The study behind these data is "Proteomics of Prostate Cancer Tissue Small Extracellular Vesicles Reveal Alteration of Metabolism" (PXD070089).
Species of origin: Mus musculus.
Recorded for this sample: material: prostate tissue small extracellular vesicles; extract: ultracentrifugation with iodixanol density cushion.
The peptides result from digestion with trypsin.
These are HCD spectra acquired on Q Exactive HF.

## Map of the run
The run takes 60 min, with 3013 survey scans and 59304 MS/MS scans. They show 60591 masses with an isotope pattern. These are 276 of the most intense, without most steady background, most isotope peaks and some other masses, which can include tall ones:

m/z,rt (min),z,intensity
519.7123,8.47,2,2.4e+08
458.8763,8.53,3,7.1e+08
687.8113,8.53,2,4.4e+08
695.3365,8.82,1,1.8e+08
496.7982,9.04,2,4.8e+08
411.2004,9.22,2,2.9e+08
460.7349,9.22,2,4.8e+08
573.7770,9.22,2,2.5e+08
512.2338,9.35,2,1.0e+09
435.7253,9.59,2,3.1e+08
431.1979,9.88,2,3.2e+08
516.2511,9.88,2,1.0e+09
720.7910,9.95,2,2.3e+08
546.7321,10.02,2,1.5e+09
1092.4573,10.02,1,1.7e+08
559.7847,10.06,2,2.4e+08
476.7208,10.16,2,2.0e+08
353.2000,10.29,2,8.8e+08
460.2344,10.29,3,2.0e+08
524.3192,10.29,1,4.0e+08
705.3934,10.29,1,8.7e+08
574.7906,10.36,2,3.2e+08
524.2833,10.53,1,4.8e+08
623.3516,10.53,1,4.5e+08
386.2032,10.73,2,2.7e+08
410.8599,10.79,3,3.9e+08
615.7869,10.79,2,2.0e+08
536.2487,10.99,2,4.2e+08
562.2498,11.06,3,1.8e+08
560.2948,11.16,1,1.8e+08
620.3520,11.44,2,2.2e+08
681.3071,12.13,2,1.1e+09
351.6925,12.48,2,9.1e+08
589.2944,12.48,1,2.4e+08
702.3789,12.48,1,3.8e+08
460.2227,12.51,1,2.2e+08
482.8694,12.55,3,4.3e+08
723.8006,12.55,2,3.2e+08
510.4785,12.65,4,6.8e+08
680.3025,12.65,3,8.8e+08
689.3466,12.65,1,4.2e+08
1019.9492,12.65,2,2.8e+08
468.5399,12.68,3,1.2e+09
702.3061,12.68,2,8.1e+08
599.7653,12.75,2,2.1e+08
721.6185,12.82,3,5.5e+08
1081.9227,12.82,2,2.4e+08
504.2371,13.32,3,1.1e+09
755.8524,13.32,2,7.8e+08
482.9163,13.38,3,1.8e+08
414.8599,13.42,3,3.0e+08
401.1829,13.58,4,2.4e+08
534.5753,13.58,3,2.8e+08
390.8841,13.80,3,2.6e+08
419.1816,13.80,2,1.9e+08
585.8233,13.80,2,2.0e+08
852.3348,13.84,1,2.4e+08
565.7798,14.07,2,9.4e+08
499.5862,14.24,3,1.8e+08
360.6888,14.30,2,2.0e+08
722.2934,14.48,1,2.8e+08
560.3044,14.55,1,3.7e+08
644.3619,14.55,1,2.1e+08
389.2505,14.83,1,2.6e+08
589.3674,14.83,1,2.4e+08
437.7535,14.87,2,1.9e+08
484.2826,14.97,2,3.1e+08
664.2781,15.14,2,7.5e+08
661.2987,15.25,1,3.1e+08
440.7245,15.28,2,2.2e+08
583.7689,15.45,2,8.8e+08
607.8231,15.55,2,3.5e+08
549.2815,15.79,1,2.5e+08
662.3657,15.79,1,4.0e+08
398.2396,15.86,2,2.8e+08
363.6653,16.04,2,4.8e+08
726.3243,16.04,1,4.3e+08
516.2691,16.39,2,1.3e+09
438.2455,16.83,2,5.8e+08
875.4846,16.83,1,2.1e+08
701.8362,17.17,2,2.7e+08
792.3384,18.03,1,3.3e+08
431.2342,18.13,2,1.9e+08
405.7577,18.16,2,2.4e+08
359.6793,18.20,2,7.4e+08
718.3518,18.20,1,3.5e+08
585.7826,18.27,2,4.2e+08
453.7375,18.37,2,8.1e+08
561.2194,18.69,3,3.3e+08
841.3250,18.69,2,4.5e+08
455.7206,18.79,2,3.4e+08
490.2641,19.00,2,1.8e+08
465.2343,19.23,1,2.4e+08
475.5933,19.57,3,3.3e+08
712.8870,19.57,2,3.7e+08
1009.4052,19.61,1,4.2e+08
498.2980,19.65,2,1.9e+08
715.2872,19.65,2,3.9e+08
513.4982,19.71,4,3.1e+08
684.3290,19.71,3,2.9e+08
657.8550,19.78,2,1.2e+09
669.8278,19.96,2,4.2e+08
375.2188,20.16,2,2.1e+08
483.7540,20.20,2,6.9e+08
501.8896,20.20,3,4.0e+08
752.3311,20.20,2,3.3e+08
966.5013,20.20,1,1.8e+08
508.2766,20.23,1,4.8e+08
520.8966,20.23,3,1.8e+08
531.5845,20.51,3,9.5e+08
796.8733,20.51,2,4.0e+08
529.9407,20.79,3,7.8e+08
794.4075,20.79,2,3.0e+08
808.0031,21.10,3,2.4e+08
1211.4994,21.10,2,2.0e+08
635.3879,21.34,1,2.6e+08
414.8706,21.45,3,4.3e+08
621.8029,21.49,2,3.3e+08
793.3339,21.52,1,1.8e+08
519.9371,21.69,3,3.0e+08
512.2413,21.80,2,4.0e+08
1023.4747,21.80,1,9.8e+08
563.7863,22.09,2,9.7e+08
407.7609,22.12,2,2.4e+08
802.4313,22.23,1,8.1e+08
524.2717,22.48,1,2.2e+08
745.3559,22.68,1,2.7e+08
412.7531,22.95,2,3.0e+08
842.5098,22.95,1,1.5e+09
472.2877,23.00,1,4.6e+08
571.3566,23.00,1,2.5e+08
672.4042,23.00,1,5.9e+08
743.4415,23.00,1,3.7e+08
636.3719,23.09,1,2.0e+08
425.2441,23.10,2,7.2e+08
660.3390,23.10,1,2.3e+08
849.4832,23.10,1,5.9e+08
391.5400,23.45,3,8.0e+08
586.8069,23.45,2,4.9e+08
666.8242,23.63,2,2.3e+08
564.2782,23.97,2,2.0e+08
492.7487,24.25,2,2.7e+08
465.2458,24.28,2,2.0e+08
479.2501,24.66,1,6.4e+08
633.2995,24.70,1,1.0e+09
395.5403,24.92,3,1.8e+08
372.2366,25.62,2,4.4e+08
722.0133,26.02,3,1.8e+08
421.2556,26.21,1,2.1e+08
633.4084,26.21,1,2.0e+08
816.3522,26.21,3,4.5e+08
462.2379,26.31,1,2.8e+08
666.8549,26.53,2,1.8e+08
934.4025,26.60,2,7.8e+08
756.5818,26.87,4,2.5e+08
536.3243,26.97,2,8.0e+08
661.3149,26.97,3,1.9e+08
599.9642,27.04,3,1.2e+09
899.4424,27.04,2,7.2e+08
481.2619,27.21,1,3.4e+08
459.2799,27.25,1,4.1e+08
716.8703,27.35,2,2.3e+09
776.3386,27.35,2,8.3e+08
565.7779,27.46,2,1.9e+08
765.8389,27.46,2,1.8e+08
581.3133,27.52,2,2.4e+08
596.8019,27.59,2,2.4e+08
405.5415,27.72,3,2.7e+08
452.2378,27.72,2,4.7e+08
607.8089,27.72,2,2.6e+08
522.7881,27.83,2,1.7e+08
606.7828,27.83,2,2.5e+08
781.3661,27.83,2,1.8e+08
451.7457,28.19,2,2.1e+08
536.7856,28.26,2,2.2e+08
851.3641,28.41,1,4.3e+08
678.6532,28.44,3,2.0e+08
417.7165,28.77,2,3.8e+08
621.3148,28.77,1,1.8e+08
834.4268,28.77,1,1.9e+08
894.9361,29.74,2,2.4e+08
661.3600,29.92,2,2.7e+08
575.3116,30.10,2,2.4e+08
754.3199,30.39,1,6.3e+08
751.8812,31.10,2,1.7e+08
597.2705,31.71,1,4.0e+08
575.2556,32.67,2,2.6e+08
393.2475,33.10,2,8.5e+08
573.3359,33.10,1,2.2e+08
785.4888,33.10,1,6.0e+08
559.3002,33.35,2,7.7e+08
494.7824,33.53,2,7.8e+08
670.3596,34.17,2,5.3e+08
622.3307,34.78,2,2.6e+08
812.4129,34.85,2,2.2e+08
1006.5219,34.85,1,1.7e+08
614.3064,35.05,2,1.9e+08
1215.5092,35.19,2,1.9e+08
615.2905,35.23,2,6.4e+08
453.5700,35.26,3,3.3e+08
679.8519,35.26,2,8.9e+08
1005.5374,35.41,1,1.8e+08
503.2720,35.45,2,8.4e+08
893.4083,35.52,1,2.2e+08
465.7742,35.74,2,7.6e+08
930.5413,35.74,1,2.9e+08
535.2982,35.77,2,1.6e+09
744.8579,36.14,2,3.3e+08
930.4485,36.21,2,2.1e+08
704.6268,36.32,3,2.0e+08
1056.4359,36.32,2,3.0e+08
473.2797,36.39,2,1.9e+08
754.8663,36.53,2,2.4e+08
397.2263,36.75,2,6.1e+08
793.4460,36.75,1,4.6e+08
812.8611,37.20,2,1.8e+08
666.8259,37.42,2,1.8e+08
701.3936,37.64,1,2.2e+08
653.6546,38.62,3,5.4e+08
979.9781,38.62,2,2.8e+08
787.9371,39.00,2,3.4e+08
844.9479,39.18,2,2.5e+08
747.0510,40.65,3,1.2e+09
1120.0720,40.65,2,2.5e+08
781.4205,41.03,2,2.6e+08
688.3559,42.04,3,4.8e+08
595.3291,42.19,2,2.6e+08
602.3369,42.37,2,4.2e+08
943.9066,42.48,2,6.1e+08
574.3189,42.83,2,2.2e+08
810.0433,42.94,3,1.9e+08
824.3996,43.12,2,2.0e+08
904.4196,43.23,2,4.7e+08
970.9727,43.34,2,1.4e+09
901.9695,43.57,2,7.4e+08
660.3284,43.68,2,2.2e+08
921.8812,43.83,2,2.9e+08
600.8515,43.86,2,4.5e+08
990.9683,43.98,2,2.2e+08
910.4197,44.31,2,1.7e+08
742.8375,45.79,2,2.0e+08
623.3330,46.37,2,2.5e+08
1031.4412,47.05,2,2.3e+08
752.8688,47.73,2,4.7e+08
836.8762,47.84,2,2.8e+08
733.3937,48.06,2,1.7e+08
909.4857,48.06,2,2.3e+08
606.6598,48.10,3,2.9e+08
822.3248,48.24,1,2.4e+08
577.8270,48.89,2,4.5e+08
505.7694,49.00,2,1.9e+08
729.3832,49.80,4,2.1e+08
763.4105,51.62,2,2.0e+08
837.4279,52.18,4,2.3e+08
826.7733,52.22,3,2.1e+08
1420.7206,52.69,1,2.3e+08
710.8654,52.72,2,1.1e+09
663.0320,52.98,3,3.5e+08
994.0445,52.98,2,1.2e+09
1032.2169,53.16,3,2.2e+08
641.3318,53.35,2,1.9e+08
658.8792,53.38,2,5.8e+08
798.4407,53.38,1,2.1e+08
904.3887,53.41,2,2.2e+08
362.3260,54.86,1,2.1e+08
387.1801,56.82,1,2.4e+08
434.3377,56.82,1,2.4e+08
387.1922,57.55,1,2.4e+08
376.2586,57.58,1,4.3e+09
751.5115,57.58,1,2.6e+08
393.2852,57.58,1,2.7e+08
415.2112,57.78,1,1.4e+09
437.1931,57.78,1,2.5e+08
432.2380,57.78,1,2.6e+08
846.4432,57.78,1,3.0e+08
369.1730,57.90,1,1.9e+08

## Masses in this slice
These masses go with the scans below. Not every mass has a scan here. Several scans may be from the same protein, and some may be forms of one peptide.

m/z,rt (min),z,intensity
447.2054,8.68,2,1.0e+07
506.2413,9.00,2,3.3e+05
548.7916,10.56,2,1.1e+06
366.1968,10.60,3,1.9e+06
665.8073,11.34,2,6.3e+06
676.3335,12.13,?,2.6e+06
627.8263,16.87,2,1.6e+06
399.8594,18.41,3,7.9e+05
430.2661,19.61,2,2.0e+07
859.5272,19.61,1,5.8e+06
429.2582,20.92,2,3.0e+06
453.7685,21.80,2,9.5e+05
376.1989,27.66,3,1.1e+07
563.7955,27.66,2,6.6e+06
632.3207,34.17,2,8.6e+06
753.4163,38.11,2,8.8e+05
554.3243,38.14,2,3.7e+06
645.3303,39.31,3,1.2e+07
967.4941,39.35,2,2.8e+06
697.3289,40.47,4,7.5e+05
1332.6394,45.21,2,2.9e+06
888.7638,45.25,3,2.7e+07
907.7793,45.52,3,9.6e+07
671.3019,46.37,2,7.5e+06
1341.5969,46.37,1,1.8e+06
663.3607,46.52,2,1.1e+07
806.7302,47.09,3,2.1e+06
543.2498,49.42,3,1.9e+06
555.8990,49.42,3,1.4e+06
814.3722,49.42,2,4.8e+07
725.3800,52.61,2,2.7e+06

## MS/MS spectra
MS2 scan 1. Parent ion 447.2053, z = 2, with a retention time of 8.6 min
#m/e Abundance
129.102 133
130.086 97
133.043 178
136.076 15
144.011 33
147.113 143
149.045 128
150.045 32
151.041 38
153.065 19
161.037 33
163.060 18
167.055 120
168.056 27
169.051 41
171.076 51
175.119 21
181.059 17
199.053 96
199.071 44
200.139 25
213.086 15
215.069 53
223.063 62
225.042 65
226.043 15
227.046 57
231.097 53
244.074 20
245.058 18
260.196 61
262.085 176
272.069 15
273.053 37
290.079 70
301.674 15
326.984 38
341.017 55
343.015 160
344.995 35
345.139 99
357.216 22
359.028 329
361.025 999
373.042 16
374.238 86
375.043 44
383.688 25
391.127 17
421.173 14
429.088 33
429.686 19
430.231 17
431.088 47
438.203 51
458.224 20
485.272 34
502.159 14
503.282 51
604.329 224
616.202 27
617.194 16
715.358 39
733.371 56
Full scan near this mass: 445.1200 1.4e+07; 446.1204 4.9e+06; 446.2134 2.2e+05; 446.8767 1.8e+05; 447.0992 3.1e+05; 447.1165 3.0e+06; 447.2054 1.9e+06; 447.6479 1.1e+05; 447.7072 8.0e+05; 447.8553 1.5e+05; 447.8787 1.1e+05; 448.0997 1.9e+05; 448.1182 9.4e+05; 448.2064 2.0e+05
Annotation: y1-H2O at 129.102, y1-NH3 at 130.086, a1 at 133.043, y1 at 147.113, y2 at 260.196, a2 at 262.085, b2-H2O at 272.069, b2 at 290.079, int TEN at 345.139, y3-NH3 at 357.216, y3 at 374.238, b3 at 391.127, precursor-H2O^2 at 438.203, int TENI at 458.224, y4-H2O at 485.272, b4-H2O at 502.159, y4 at 503.282, y5 at 604.329, b5-H2O at 616.202, y6-H2O at 715.358, y6 at 733.371
Sequence: C(+57.02)ETENIK - confident
From: CUB and zona pellucida-like domain-containing protein 1 (Cuzd1, P70412)

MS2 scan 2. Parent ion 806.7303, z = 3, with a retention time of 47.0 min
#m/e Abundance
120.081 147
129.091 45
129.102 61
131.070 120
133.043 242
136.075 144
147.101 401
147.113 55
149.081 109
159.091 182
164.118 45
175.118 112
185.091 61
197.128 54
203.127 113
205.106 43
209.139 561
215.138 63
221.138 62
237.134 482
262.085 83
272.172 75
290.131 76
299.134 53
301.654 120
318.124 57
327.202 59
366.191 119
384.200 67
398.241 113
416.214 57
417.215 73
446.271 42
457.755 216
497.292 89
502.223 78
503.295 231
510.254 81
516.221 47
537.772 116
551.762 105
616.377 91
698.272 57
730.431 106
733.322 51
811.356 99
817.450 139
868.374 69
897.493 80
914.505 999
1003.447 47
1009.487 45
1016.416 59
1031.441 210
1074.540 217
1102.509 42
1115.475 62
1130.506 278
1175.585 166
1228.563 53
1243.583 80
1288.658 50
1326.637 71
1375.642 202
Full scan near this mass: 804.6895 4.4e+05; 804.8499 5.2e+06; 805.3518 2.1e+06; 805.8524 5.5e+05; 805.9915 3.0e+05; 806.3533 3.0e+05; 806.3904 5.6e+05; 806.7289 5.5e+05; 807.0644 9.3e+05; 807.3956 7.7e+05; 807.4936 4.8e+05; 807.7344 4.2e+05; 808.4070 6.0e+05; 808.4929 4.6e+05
Annotation: imm C(cam) at 133.043, imm Y at 136.075, imm W at 159.091, y1 at 175.118, int PS at 185.091, int LT-H2O at 197.128, int LT at 215.138, int TC(+57.02) at 262.085, a2 at 290.131, int PSN at 299.134, b2 at 318.124, y4 at 446.271, y9^2 at 457.755, y5 at 503.295, b8^2 at 516.221, y10^2 at 537.772, y6 at 616.377, b5 at 698.272, y7 at 730.431, b6 at 811.356, y8 at 817.450, b7 at 868.374, y9 at 914.505, a8 at 1003.447, b8 at 1031.441, y10 at 1074.540, a9 at 1102.509, b9 at 1130.506, y11 at 1175.585, b10 at 1243.583, y12 at 1288.658, b11-H2O at 1326.637
Sequence: MWNEHLGYVLTC(+57.02)PSNLGTGLR - confident
From: Creatine kinase M-type (Ckm, P07310)

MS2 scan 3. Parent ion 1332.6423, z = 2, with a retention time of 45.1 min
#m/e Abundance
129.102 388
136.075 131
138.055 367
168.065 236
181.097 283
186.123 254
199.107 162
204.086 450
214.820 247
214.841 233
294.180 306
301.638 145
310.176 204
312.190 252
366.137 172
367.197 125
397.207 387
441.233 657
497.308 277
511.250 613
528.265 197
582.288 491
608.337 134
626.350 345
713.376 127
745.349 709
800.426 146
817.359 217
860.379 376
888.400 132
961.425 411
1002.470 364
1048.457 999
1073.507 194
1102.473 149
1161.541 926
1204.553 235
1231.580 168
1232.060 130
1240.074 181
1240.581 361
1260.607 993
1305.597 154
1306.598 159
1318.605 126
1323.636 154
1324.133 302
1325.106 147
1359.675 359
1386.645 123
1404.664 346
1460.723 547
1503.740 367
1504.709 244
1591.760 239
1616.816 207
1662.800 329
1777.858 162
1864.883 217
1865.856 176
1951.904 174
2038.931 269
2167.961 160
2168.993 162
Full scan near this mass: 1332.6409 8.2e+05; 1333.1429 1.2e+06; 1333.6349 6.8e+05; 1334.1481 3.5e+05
Annotation: y1-H2O at 129.102, imm Y at 136.075, int PT-H2O at 181.097, b2 at 186.123, int PT at 199.107, int PTL-H2O at 294.180, y2 at 310.176, int PTL at 312.190, b4-NH3 at 367.197, y3 at 397.207, int PTLE at 441.233, b5 at 497.308, y4 at 511.250, int PTLES at 528.265, y5 at 582.288, b6-H2O at 608.337, b6 at 626.350, b7 at 713.376, y6 at 745.349, y7 at 860.379, y8 at 961.425, b10 at 1002.470, y9 at 1048.457, b11 at 1073.507, y10 at 1161.541, b12 at 1204.553, y23^2 at 1240.074, y23^2 isotope at 1240.581, y11 at 1260.607, b13 at 1305.597, b13 isotope at 1306.598, precursor-H2O^2 at 1323.636, precursor-NH3^2 at 1324.133, y12 at 1359.675, b14-H2O at 1386.645, b14 at 1404.664, y13 at 1460.723, b15 at 1503.740, y14 at 1591.760, b16 at 1616.816, y15 at 1662.800, y18 at 1951.904, y19 at 2038.931, y20 at 2167.961
Sequence: GKPTLESSSDAMTVVLSTDYANSYK - confident
From: CUB and zona pellucida-like domain-containing protein 1 (Cuzd1, P70412)

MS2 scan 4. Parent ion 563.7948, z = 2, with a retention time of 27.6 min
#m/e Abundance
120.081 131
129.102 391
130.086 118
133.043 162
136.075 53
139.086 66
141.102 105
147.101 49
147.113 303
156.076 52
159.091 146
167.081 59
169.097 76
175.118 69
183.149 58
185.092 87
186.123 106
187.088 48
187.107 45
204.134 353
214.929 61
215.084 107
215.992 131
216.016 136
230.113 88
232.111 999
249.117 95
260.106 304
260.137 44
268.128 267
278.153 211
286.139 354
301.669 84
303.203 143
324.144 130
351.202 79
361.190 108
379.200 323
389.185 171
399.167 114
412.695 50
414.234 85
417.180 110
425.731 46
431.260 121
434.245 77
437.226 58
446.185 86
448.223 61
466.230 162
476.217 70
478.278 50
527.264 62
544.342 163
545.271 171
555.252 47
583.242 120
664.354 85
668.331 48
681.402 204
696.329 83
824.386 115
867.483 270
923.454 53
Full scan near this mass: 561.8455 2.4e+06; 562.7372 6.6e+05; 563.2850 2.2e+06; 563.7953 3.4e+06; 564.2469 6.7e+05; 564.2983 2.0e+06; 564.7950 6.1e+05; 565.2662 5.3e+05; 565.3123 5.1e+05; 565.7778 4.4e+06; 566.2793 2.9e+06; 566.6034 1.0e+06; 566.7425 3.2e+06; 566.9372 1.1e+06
Annotation: y1-H2O at 129.102, y1-NH3 at 130.086, a1 at 133.043, y1 at 147.113, imm W at 159.091, y2-H2O at 186.123, y2-NH3 at 187.107, y2 at 204.134, a2 at 232.111, b2 at 260.106, y3 at 303.203, int WH at 324.144, b6^2 at 412.695, y4-NH3 at 414.234, y7-NH3^2 at 425.731, y4 at 431.260, y7^2 at 434.245, int WHI at 437.226, b3 at 446.185, int HIQV at 478.278, y5 at 544.342, a4 at 555.252, b4 at 583.242, a5 at 668.331, y6 at 681.402, b5 at 696.329, b6 at 824.386, y7 at 867.483, b7 at 923.454
Sequence: C(+57.02)VWHIQVGK - confident
From: CUB and zona pellucida-like domain-containing protein 1 (Cuzd1, P70412)

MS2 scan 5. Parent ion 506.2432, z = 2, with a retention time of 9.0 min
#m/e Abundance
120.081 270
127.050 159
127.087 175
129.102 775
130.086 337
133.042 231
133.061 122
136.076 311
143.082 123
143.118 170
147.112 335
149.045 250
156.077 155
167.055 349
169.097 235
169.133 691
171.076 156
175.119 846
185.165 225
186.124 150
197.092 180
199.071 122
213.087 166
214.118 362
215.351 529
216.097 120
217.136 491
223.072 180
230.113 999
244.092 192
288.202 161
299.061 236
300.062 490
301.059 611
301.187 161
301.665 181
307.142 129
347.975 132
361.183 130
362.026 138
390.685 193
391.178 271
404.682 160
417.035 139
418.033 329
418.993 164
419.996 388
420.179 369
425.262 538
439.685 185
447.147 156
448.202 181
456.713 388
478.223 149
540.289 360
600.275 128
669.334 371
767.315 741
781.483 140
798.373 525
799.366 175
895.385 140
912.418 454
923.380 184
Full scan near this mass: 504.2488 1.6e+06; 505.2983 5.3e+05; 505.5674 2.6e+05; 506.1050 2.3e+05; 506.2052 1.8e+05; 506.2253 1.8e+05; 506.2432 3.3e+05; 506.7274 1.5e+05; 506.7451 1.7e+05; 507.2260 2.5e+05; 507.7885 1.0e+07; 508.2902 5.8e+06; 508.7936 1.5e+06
Annotation: y1 at 175.119, a2 at 186.124, b2-NH3 at 197.092, b2 at 214.118, y2 at 288.202, y6-H2O^2 at 390.685, y6-NH3^2 at 391.178, y3 at 425.262, y7-NH3^2 at 448.202, y7^2 at 456.713, y4 at 540.289, y5 at 669.334, y6 at 798.373, y7-NH3 at 895.385, y7 at 912.418
Sequence: VNEEDHLR - fairly confident
From: Creatine kinase M-type (Ckm, P07310)

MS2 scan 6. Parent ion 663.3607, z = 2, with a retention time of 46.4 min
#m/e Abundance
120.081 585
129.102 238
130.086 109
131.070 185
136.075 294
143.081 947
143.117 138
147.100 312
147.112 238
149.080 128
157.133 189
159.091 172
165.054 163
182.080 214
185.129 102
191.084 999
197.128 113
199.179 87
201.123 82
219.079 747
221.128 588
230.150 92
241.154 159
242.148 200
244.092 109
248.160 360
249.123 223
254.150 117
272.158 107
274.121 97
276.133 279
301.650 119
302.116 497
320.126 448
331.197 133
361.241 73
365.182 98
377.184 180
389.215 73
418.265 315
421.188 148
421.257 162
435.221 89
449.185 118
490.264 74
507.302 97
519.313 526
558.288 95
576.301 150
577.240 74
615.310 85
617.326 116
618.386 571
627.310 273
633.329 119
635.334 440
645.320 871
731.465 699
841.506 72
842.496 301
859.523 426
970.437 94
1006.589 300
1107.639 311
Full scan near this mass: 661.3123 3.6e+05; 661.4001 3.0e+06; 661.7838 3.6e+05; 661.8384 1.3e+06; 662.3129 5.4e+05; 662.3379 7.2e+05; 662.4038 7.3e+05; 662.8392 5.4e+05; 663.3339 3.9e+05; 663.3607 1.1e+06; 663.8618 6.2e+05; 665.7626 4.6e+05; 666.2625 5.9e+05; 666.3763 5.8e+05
Annotation: imm F at 120.081, y1-H2O at 129.102, y1-NH3 at 130.086, y1 at 147.112, a2 at 191.084, int VT at 201.123, b2 at 219.079, int TF-CO at 221.128, y2-H2O at 230.150, int QI at 242.148, y2 at 248.160, int TF at 249.123, int TGL-H2O at 254.150, int TGL at 272.158, int FQ at 276.133, b3-H2O at 302.116, b3 at 320.126, y3 at 361.241, int TFQ at 377.184, int FQI at 389.215, y4 at 418.265, y8-H2O^2 at 421.257, b4-H2O at 449.185, int TFQI at 490.264, y5 at 519.313, b5-H2O at 577.240, y6 at 618.386, y7 at 731.465, y8-H2O at 841.506, y8-NH3 at 842.496, y8 at 859.523, y9 at 1006.589, y10 at 1107.639
Sequence: SMTFQIVTGLTK - confident
From: CUB and zona pellucida-like domain-containing protein 1 (Cuzd1, P70412)

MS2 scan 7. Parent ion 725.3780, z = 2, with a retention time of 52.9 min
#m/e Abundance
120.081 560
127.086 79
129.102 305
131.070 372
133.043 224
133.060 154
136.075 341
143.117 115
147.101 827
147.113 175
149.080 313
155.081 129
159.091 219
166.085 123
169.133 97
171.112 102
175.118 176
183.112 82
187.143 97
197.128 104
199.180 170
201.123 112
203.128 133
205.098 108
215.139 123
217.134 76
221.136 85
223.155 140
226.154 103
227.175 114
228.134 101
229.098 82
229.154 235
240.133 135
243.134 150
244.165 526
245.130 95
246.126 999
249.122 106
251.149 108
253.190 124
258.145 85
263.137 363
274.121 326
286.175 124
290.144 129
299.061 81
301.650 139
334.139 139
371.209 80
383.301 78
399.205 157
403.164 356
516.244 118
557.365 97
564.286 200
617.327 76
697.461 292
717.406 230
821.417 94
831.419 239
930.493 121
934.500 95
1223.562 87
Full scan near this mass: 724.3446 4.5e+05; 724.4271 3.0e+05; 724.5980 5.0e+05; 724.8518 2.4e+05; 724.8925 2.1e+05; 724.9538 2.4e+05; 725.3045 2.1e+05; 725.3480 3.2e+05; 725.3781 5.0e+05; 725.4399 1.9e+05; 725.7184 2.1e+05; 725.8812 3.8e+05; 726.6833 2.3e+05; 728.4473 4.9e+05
Annotation: no assignments
Sequence: not identified

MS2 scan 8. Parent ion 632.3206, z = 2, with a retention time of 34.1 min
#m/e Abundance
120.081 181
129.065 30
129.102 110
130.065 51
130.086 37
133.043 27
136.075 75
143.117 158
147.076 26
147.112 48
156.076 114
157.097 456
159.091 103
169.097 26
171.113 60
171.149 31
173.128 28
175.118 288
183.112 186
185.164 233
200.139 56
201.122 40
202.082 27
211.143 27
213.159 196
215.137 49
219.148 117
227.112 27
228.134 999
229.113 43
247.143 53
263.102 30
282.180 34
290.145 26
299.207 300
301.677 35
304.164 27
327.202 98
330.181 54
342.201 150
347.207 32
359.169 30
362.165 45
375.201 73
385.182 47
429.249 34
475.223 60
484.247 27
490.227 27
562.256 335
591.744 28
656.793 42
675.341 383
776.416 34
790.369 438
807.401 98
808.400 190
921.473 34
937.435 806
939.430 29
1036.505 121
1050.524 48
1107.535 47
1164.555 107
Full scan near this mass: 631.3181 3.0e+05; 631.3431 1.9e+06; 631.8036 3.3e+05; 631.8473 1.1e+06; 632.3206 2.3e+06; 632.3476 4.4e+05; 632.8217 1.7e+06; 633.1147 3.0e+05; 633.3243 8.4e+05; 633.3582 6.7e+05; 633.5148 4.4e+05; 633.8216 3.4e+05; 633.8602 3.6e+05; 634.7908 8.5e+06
Annotation: imm F at 120.081, int GA at 129.065, a2 at 129.102, int AV-CO at 143.117, b2 at 157.097, int AV at 171.113, int IS-CO at 173.128, y1 at 175.118, int IS-H2O at 183.112, a3 at 200.139, int IS at 201.122, int SN at 202.082, int VF-CO at 219.148, b3 at 228.134, int VF at 247.143, int FD at 263.102, y2 at 290.145, a4 at 299.207, b4 at 327.202, int GAVF at 375.201, y4 at 475.223, y5 at 562.256, y6 at 675.341, y7 at 790.369, y8 at 937.435, y9 at 1036.505, y10 at 1107.535, y11 at 1164.555
Sequence: VGAVFDISNADR - confident
From: Creatine kinase M-type (Ckm, P07310)

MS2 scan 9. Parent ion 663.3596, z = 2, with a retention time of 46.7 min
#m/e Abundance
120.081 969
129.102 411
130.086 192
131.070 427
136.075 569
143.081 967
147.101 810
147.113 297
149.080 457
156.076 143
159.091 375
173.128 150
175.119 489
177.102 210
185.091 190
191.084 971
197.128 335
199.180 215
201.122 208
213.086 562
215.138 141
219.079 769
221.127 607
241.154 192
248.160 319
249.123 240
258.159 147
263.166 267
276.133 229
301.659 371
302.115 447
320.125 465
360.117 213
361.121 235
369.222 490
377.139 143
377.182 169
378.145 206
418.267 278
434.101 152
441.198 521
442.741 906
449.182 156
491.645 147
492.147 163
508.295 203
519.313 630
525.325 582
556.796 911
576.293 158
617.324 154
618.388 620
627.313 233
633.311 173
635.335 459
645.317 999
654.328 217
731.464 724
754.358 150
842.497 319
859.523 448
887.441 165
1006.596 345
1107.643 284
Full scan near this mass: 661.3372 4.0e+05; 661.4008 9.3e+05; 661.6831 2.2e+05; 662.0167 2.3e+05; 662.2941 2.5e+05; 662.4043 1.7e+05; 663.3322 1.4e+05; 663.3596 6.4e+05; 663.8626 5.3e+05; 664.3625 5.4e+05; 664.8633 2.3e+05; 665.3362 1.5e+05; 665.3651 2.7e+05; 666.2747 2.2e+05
The same precursor as scan 6 and at about the same time. Recurring here: scan 6's y2, y4, y5, y6, y7, y8, y9 and y10.
Annotation: imm F at 120.081, y1-H2O at 129.102, y1-NH3 at 130.086, y1 at 147.113, a2 at 191.084, b2 at 219.079, y2 at 248.160, b3-H2O at 302.115, b3 at 320.125, int TFQ at 377.182, y4 at 418.267, b4-H2O at 449.182, y5 at 519.313, y6 at 618.388, y7 at 731.464, y8-NH3 at 842.497, y8 at 859.523, y9 at 1006.596, y10 at 1107.643
Sequence: SMTFQIVTGLTK - confident
From: CUB and zona pellucida-like domain-containing protein 1 (Cuzd1, P70412)

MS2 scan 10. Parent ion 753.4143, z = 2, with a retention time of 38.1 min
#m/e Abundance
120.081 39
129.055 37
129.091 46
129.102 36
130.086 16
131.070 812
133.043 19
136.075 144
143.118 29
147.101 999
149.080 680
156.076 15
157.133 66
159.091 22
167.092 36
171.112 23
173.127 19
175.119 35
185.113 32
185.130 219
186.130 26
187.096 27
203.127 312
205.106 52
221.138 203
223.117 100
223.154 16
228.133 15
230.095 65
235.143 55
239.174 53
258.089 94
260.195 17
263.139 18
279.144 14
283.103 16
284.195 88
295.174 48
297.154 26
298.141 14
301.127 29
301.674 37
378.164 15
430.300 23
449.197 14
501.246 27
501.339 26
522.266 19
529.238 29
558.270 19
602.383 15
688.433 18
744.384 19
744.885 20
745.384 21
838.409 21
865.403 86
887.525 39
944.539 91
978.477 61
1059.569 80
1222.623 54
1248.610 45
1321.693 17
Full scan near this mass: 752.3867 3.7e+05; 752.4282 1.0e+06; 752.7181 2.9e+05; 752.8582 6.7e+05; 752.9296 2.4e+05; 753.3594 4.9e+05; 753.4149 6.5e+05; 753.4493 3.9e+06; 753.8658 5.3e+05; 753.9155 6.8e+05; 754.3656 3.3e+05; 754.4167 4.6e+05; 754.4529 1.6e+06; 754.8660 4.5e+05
Annotation: y1-H2O at 129.102, y1-NH3 at 130.086, imm Y at 136.075, a2 at 157.133, b2 at 185.130, y2 at 260.195, b3 at 284.195, y4 at 430.300, y5 at 501.339, y6 at 602.383, y9 at 887.525, y10 at 944.539, y11 at 1059.569, y12 at 1222.623, y13 at 1321.693
Sequence: IAVYDGPSTTAGLLK - confident
From: CUB and zona pellucida-like domain-containing protein 1 (Cuzd1, P70412)

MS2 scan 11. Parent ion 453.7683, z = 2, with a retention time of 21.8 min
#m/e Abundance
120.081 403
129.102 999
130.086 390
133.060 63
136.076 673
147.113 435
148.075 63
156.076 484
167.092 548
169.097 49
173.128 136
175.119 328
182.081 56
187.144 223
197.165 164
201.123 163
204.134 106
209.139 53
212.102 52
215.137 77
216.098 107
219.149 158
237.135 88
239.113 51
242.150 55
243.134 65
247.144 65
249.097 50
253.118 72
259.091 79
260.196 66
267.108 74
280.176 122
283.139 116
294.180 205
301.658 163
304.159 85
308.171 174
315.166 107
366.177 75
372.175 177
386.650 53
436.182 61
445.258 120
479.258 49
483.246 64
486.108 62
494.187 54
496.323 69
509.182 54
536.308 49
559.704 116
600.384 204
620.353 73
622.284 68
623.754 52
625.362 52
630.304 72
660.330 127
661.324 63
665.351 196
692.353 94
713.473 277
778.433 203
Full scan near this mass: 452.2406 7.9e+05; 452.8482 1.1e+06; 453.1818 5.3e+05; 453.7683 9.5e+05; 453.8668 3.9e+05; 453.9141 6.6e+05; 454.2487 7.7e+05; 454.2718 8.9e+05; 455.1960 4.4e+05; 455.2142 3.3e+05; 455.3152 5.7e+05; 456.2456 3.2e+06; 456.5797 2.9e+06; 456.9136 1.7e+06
Annotation: imm F at 120.081, y1-H2O at 129.102, y1-NH3 at 130.086, y1 at 147.113, y2 at 294.180, int IEE at 372.175, precursor-NH3^2 at 445.258, b4-NH3 at 483.246, y4 at 536.308, y5 at 665.351, y6 at 778.433
Sequence: KIEEIFK - fairly confident
From: Creatine kinase M-type (Ckm, P07310)

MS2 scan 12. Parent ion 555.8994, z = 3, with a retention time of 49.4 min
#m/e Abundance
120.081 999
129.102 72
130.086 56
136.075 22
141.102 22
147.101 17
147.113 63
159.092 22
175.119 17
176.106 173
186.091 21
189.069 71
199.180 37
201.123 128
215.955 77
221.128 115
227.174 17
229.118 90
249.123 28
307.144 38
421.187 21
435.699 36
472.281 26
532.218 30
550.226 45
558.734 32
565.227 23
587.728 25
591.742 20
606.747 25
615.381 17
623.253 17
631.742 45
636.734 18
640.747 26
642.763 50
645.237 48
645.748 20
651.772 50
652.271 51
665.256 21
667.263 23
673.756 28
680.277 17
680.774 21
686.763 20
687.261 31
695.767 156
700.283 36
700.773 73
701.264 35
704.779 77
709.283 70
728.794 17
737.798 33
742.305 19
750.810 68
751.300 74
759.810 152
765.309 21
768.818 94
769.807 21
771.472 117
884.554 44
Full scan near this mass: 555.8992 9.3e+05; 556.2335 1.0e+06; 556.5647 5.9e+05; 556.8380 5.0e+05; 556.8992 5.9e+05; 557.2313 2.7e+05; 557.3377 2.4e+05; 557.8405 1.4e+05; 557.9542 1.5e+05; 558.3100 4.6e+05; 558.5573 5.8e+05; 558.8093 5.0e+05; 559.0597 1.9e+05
Annotation: imm F at 120.081, y1-H2O at 129.102, y1-NH3 at 130.086, y1 at 147.113, int LL-CO at 199.180, int DL-CO at 201.123, a2 at 221.128, int LL at 227.174, int DL at 229.118, b2 at 249.123, y2 at 307.144, y3 at 421.187, y4-H2O at 532.218, y4 at 550.226, y10-H2O^2 at 642.763, y10^2 at 651.772, y10^2 isotope at 652.271, y5 at 665.256, y11-H2O^2 at 700.283, y11-NH3^2 at 700.773, y11^2 at 709.283, y12-H2O^2 at 750.810, y12-NH3^2 at 751.300, y12^2 at 759.810
Sequence: FTDLLLEMDENC(+57.02)K + a calcium ion in place of two protons (+37.947 Da) (site open) - fairly confident
From: CUB and zona pellucida-like domain-containing protein 1 (Cuzd1, P70412)

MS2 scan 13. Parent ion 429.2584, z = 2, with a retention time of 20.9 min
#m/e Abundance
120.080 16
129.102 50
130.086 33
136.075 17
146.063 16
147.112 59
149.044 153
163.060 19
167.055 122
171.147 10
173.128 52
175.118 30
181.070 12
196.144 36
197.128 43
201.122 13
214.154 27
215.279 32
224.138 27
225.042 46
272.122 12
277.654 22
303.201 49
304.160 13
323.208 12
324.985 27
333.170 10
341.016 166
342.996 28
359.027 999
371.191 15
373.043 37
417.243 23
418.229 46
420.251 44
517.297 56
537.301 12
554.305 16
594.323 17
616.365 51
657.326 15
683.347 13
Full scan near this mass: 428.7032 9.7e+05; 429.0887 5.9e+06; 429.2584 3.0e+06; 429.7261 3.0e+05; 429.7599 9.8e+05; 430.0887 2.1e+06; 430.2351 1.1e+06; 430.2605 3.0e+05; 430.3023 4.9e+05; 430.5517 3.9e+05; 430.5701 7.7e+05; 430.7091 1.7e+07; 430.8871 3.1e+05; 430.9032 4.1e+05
Annotation: y1-H2O at 129.102, y1-NH3 at 130.086, y1 at 147.112, a2 at 214.154, b2-H2O at 224.138, y3 at 303.201, b3-H2O at 323.208, y4 at 418.229, precursor-H2O^2 at 420.251, y5 at 517.297, b5-H2O at 537.301, b6-H2O at 594.323, y6 at 616.365
Sequence: QLVVDGVK - confident
From: Creatine kinase M-type (Ckm, P07310)

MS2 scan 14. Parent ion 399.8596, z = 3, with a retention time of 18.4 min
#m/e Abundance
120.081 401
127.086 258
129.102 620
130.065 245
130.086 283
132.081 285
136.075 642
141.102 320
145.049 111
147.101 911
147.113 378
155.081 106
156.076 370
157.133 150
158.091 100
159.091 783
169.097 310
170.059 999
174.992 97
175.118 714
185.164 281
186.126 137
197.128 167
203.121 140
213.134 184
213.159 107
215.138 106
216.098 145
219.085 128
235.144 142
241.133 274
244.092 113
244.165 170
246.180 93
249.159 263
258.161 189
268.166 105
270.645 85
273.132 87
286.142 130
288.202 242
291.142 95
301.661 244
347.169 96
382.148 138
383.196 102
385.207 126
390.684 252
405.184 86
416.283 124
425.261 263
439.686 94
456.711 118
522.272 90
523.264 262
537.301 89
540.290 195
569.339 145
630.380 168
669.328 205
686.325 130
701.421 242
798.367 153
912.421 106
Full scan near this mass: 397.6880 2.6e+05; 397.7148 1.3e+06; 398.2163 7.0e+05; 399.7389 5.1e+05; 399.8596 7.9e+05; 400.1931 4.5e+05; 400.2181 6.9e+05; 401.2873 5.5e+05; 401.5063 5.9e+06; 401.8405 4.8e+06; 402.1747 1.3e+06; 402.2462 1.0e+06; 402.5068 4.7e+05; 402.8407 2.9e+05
Relative to scan 5, this peptide measures about 186.09 Da heavier. The peaks in common include that scan's y1, y2, y3, y4, y5, y6, y7 and y7^2.
Annotation: y1-NH3 at 158.091, imm W at 159.091, y1 at 175.118, y3^2 at 213.134, a2 at 258.161, y4^2 at 270.645, y2 at 288.202, y6-H2O^2 at 390.684, y3 at 425.261, y7^2 at 456.711, y4-H2O at 522.272, y4-NH3 at 523.264, y4 at 540.290, y5 at 669.328, y6 at 798.367, y7 at 912.421
Sequence: WVNEEDHLR - confident
From: Creatine kinase M-type (Ckm, P07310)

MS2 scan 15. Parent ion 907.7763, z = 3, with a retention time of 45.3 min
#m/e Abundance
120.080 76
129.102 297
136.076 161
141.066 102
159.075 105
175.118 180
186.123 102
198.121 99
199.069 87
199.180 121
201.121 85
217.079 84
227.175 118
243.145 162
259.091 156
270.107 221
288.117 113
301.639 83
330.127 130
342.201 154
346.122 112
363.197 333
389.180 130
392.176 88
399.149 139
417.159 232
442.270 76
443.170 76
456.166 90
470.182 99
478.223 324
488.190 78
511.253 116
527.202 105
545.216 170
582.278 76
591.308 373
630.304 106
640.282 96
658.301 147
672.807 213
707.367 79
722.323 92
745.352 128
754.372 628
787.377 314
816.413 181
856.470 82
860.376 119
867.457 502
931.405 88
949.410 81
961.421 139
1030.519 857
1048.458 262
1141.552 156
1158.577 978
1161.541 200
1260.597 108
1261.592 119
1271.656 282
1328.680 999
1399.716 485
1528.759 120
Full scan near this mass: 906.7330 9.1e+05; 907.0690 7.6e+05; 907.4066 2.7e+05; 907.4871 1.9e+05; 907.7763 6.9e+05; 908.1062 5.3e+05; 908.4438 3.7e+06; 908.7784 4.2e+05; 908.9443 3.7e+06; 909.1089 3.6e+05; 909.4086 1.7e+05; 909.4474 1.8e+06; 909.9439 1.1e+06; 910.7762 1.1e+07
Annotation: y1-H2O at 129.102, imm Y at 136.076, b2 at 186.123, y4 at 511.253, y5 at 582.278, b13-H2O^2 at 672.807, y6 at 745.352, y7 at 860.376, y8 at 961.421, y9 at 1048.458, y10 at 1161.541, y11 at 1260.597, b12 at 1261.592
Sequence: GKPTLESSSDAM(+57.02)TVVLSTDYANSYK - doubtful; alternatively GKPTLE(+57.02)SSSDAMTVVLSTDYANSYK - doubtful; alternatively GKPTLESSSD(+57.02)AMTVVLSTDYANSYK - doubtful
The fragments leave the site open.
From: CUB and zona pellucida-like domain-containing protein 1 (Cuzd1, P70412), if the peptide is right

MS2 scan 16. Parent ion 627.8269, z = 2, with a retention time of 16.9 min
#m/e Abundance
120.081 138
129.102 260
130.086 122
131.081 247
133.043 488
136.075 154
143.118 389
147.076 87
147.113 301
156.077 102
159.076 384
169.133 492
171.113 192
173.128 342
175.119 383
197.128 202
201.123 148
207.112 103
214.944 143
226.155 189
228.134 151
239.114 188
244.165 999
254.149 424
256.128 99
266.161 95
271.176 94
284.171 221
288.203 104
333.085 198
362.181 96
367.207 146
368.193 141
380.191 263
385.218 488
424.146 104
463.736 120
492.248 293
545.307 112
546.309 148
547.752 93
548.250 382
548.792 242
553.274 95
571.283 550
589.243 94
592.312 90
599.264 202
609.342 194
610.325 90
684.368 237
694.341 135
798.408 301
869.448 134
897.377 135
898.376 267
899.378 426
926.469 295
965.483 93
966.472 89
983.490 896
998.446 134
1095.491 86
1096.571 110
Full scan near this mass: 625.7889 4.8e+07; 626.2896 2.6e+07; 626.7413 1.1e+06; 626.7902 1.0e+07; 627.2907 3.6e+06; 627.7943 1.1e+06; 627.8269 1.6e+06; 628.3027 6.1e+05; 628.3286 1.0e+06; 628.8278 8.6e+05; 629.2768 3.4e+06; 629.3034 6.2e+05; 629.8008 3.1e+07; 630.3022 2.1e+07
Annotation: y1-H2O at 129.102, y1-NH3 at 130.086, a2 at 131.081, int LG-CO at 143.118, y1 at 147.113, b2 at 159.076, int LG at 171.113, int SL-CO at 173.128, int SL at 201.123, int NL at 228.134, int TH at 239.114, a3 at 244.165, b3-H2O at 254.149, y2-H2O at 266.161, y2 at 284.171, y3-H2O at 367.207, b5-H2O at 368.193, y3 at 385.218, y9^2 at 463.736, y10^2 at 492.248, y11^2 at 548.792, b7-H2O at 553.274, b7 at 571.283, y12^2 at 592.312, b8 at 684.368, y7 at 798.408, y8 at 869.448, y9 at 926.469, y10-H2O at 965.483, y10 at 983.490, y11 at 1096.571
Sequence: ASLGGANLGETHK - confident
From: CUB and zona pellucida-like domain-containing protein 1 (Cuzd1, P70412)

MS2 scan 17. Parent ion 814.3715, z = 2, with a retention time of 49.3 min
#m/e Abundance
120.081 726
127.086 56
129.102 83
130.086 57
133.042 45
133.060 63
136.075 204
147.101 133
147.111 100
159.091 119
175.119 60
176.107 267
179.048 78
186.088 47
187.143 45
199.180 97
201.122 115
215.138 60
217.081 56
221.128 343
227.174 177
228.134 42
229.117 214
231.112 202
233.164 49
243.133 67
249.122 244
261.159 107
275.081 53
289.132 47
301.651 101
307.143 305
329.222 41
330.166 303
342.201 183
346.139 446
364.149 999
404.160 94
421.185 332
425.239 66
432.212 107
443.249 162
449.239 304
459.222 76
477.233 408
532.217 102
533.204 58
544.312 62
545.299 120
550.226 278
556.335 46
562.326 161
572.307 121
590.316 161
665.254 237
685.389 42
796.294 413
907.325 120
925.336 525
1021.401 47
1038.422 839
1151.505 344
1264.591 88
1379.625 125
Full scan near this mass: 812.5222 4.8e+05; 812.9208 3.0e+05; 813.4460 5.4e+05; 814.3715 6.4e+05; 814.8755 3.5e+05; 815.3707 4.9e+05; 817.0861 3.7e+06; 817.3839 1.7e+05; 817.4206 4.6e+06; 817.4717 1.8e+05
Against scan 12, the neutral mass is about 37.95 Da lighter. Recurring here: scan 12's b2, y1, y2, y3, y4 and y5.
Annotation: imm F at 120.081, y1-H2O at 129.102, y1-NH3 at 130.086, imm C(cam) at 133.042, y1 at 147.111, int LL-CO at 199.180, int DL-CO at 201.122, int LE-CO at 215.138, int TD at 217.081, a2 at 221.128, int LL at 227.174, int DL at 229.117, b2-H2O at 231.112, int LE at 243.133, b2 at 249.122, int NC(+57.02) at 275.081, y2-H2O at 289.132, y2 at 307.143, int TDL at 330.166, int DLL at 342.201, b3-H2O at 346.139, b3 at 364.149, y3-NH3 at 404.160, y3 at 421.185, int TDLL at 443.249, a4 at 449.239, b4-H2O at 459.222, b4 at 477.233, y4-H2O at 532.217, y4-NH3 at 533.204, y4 at 550.226, a5 at 562.326, b5-H2O at 572.307, b5 at 590.316, y5 at 665.254, b6-H2O at 685.389, y6 at 796.294, y7-H2O at 907.325, y7 at 925.336, y8-NH3 at 1021.401, y8 at 1038.422, y9 at 1151.505, y10 at 1264.591, y11 at 1379.625
Sequence: FTDLLLEMDENC(+57.02)K - confident
From: CUB and zona pellucida-like domain-containing protein 1 (Cuzd1, P70412)

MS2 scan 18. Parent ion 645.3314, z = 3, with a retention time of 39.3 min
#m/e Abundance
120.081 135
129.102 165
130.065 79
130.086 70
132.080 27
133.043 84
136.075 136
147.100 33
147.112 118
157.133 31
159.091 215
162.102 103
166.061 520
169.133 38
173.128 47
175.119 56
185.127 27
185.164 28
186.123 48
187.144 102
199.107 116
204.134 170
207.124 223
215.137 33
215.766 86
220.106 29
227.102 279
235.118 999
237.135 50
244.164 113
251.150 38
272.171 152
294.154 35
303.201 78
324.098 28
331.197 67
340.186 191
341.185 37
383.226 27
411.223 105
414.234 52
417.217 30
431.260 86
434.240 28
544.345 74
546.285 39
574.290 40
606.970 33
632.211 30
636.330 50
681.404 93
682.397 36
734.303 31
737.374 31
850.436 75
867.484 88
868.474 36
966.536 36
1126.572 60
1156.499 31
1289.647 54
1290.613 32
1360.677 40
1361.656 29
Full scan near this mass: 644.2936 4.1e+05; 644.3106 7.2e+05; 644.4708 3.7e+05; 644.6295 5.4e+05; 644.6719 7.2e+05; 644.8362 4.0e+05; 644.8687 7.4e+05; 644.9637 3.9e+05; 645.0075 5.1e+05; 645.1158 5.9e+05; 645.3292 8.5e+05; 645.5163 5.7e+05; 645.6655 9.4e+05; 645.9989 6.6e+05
Relative to scan 4, this peptide measures about 807.40 Da heavier. The peaks in common include scan 4's y1, y2, y3, y4, y5, y6, y7 and y7^2.
Annotation: y1-H2O at 129.102, y1-NH3 at 130.086, imm C(cam) at 133.043, imm Y at 136.075, y1 at 147.112, int LA-CO at 157.133, imm W at 159.091, int LA at 185.127, y2-H2O at 186.123, int PE-CO at 199.107, y2 at 204.134, a2 at 207.124, int PE at 227.102, b2 at 235.118, int HI at 251.150, y3 at 303.201, int YC(+57.02) at 324.098, int PEL at 340.186, int PELA at 411.223, y4-NH3 at 414.234, y4 at 431.260, y7^2 at 434.240, y5 at 544.345, b5 at 574.290, y6 at 681.404, y12^2 at 737.374, y14^2 at 850.436, y7 at 867.484, y8 at 966.536, y9 at 1126.572, y10 at 1289.647, y11 at 1360.677
Sequence: PHPELAYC(+57.02)VWHIQVGK - confident
From: CUB and zona pellucida-like domain-containing protein 1 (Cuzd1, P70412)

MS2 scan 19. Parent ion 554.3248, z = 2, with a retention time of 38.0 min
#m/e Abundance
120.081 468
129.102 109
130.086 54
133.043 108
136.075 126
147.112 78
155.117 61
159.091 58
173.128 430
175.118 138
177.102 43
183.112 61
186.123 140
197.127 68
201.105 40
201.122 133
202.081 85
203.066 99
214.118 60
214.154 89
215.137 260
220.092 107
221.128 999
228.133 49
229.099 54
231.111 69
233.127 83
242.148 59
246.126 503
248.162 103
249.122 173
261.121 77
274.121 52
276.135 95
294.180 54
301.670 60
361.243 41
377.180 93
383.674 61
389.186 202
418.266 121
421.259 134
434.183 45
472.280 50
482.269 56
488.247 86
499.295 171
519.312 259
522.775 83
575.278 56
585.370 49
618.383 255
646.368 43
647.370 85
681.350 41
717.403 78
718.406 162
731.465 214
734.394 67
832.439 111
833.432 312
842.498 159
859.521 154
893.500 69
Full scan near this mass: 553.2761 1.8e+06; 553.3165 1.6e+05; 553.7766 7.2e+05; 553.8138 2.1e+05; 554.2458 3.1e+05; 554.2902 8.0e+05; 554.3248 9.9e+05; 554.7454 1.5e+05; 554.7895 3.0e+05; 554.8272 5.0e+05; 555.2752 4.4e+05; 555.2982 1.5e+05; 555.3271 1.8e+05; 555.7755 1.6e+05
Relative to scan 9, this peptide measures about 218.07 Da lighter. Shared peaks include that scan's y1, y2, y4, y5, y6, y7 and y8.
Annotation: imm F at 120.081, y1-H2O at 129.102, y1-NH3 at 130.086, y1 at 147.112, a2 at 221.128, b2-H2O at 231.111, y2 at 248.162, b2 at 249.122, y3 at 361.243, b3 at 377.180, y4 at 418.266, y8-H2O^2 at 421.259, y5 at 519.312, y6 at 618.383, y7 at 731.465, y8-NH3 at 842.498, y8 at 859.521
Sequence: TFQIVTGLTK - confident
From: CUB and zona pellucida-like domain-containing protein 1 (Cuzd1, P70412)

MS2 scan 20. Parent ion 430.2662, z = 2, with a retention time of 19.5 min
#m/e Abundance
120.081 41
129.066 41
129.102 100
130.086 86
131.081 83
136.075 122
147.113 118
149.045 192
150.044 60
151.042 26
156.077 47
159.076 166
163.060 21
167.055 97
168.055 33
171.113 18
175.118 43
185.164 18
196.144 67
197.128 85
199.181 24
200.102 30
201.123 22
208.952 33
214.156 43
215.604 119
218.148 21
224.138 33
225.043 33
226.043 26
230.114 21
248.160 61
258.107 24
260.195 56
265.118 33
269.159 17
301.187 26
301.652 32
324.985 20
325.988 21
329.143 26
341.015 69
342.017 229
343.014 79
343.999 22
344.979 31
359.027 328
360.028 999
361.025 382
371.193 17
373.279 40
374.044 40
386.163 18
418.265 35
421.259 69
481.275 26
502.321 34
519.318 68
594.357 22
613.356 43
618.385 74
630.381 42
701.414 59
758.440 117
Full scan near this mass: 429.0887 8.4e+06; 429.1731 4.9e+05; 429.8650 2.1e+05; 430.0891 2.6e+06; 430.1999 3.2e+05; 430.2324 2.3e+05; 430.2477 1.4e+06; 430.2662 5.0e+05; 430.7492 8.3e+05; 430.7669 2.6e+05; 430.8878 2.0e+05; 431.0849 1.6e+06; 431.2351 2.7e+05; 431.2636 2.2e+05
Compared with scan 19, this peptide measures about 248.12 Da lighter. Shared peaks include scan 19's y1, y2, y4, y5 and y6.
Annotation: y1-H2O at 129.102, y1-NH3 at 130.086, y1 at 147.113, y4-NH3^2 at 201.123, a2 at 214.156, b2-H2O at 224.138, y2 at 248.160, y4 at 418.265, precursor-H2O^2 at 421.259, b5-H2O at 481.275, y5 at 519.318, b6-H2O at 594.357, y6 at 618.385
Sequence: QIVTGLTK - fairly confident
From: CUB and zona pellucida-like domain-containing protein 1 (Cuzd1, P70412)

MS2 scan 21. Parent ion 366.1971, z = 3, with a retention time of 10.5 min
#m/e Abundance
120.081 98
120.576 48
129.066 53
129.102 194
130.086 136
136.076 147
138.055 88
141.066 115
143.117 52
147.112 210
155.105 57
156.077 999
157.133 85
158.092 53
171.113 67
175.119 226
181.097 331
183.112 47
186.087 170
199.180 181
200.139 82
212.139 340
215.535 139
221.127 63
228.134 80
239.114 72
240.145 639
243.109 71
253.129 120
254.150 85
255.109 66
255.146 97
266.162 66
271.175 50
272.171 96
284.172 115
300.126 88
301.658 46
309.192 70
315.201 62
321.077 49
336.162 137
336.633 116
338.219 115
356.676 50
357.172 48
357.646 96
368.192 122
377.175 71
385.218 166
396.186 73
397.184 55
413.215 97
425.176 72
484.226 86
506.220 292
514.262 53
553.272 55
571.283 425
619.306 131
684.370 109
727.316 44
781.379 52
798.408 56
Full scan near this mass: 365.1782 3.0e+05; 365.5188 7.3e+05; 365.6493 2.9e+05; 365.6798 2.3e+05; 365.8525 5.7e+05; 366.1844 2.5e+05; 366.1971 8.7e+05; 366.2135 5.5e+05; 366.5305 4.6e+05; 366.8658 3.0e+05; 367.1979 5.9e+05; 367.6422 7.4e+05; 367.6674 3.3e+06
Relative to scan 16, the neutral mass is about 158.07 Da lighter. The peaks in common include scan 16's y1, y2, y3 and y7. Shifted by that mass: that scan's b7 to 413.215 (b5 here).
Annotation: y1-H2O at 129.102, y1-NH3 at 130.086, a2 at 143.117, y1 at 147.112, b2 at 171.113, int GGA at 186.087, a3 at 200.139, b3 at 228.134, int GAN at 243.109, y2-H2O at 266.162, y2 at 284.172, y3-NH3 at 368.192, y3 at 385.218, b5-NH3 at 396.186, b5 at 413.215, int GETH at 425.176, y4 at 514.262, y5-H2O at 553.272, y5 at 571.283, y6 at 684.370, y7-NH3 at 781.379, y7 at 798.408
Sequence: LGGANLGETHK - confident
From: CUB and zona pellucida-like domain-containing protein 1 (Cuzd1, P70412)

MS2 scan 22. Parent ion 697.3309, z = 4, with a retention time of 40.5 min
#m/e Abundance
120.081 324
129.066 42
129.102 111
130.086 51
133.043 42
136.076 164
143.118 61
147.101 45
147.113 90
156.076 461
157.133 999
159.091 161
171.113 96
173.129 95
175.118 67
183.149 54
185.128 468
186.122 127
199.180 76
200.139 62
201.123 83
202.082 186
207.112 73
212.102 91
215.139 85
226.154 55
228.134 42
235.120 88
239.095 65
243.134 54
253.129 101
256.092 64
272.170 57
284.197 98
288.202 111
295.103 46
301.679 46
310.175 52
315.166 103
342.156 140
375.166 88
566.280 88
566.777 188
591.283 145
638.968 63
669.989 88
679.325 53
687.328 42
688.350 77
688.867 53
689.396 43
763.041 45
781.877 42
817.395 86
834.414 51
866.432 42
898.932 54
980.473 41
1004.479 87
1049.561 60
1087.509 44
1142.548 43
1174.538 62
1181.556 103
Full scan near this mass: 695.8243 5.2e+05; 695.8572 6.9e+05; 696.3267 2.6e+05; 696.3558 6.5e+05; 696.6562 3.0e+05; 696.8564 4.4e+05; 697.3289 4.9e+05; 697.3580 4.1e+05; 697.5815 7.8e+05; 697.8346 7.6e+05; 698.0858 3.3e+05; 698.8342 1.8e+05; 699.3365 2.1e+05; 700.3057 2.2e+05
Annotation: imm F at 120.081, imm C(cam) at 133.043, imm Y at 136.076, y1 at 156.076, a2 at 157.133, imm W at 159.091, b2 at 185.128, int PN at 212.102, int LE-CO at 215.139, int PK at 226.154, int PH at 235.120, int LE at 243.134, y2 at 342.156, int PNY at 375.166, y16^3 at 669.989, y13^2 at 817.395, y14^2 at 898.932, y16^2 at 1004.479, y9 at 1174.538
Sequence: ALEGSFSSPNYPKPHPELAYC(+57.02)VWH - fairly confident
From: CUB and zona pellucida-like domain-containing protein 1 (Cuzd1, P70412)

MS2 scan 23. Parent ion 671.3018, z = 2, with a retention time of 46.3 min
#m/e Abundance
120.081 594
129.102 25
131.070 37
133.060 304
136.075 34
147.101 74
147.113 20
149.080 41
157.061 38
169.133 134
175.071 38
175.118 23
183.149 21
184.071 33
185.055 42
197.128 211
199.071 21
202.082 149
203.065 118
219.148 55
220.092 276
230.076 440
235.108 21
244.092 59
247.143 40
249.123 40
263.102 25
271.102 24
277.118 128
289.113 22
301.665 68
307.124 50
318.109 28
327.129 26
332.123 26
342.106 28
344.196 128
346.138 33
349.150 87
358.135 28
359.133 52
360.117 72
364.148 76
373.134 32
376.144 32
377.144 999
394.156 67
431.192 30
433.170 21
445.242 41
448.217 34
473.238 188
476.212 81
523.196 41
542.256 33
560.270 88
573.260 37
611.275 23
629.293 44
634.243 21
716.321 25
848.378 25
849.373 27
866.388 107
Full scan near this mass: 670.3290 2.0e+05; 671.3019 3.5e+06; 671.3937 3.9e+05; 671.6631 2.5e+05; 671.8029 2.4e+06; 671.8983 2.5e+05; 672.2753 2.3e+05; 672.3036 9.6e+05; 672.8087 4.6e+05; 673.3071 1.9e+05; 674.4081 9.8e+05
Annotation: imm F at 120.081, y1 at 133.060, int SS-H2O at 157.061, int VP-CO at 169.133, int SS at 175.071, int VP at 197.128, a2 at 202.082, y2-NH3 at 203.065, int FV-CO at 219.148, y2 at 220.092, b2 at 230.076, int DF-CO at 235.108, int FV at 247.143, int FE-CO at 249.123, int DF at 263.102, int FE at 277.118, y3-H2O at 289.113, y3 at 307.124, int FVP at 344.196, int FES-H2O at 346.138, a3 at 349.150, b3-H2O at 359.133, b3-NH3 at 360.117, int FES at 364.148, y4-H2O at 376.144, b3 at 377.144, y4 at 394.156, a4 at 448.217, int PVFE at 473.238, b4 at 476.212, y5 at 523.196, int PVFES at 560.270, b5 at 573.260, y8-H2O at 848.378, y8-H2O isotope at 849.373, y8 at 866.388
Sequence: NDFVPVFESSSN - confident
From: CUB and zona pellucida-like domain-containing protein 1 (Cuzd1, P70412)

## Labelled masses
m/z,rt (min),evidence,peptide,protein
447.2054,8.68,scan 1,C(+57.02)ETENIK,Cuzd1
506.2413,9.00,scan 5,VNEEDHLR,Ckm
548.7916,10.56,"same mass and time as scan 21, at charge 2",LGGANLGETHK,Cuzd1
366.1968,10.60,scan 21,LGGANLGETHK,Cuzd1
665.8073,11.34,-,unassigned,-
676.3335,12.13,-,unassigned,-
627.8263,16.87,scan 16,ASLGGANLGETHK,Cuzd1
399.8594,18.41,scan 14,WVNEEDHLR,Ckm
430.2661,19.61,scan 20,QIVTGLTK,Cuzd1
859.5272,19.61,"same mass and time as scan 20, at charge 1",QIVTGLTK,Cuzd1
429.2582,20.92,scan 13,QLVVDGVK,Ckm
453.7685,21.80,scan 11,KIEEIFK,Ckm
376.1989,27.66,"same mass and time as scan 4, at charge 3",C(+57.02)VWHIQVGK,Cuzd1
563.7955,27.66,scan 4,C(+57.02)VWHIQVGK,Cuzd1
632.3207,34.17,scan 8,VGAVFDISNADR,Ckm
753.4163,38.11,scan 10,IAVYDGPSTTAGLLK,Cuzd1
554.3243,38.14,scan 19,TFQIVTGLTK,Cuzd1
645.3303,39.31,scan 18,PHPELAYC(+57.02)VWHIQVGK,Cuzd1
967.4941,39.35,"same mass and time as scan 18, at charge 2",PHPELAYC(+57.02)VWHIQVGK,Cuzd1
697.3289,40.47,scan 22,ALEGSFSSPNYPKPHPELAYC(+57.02)VWH,Cuzd1
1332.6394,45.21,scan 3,GKPTLESSSDAMTVVLSTDYANSYK,Cuzd1
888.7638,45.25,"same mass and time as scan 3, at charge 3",GKPTLESSSDAMTVVLSTDYANSYK,Cuzd1
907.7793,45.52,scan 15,GKPTLESSSDAM(+57.02)TVVLSTDYANSYK (only a guess),"Cuzd1, if the peptide is right"
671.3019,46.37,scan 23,NDFVPVFESSSN,Cuzd1
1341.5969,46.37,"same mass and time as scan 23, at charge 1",NDFVPVFESSSN,Cuzd1
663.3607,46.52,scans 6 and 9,SMTFQIVTGLTK,Cuzd1
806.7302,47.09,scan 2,MWNEHLGYVLTC(+57.02)PSNLGTGLR,Ckm
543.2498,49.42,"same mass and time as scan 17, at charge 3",FTDLLLEMDENC(+57.02)K,Cuzd1
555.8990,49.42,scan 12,FTDLLLEMDENC(+57.02)K with a calcium ion in place of two protons (+37.947 Da) (unlocalised),Cuzd1
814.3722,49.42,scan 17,FTDLLLEMDENC(+57.02)K,Cuzd1
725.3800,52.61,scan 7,unassigned,-

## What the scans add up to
- Scans 1, 3, 4, 6, 9, 10, 12, 16, 17, 18, 19, 20, 21, 22 and 23: 13 peptides of CUB and zona pellucida-like domain-containing protein 1 (Cuzd1, P70412). These scans cover residues 34-46, 85-91, 110-133, 160-188, 196-208, 212-226 and 232-256 of its 607 residues. Scan 15 may belong here too.
- Scans 2, 5, 8, 11, 13 and 14: 6 peptides of Creatine kinase M-type (Ckm, P07310). These scans cover residues 228-236, 259-265, 272-292, 330-341 and 351-358 of its 381 residues.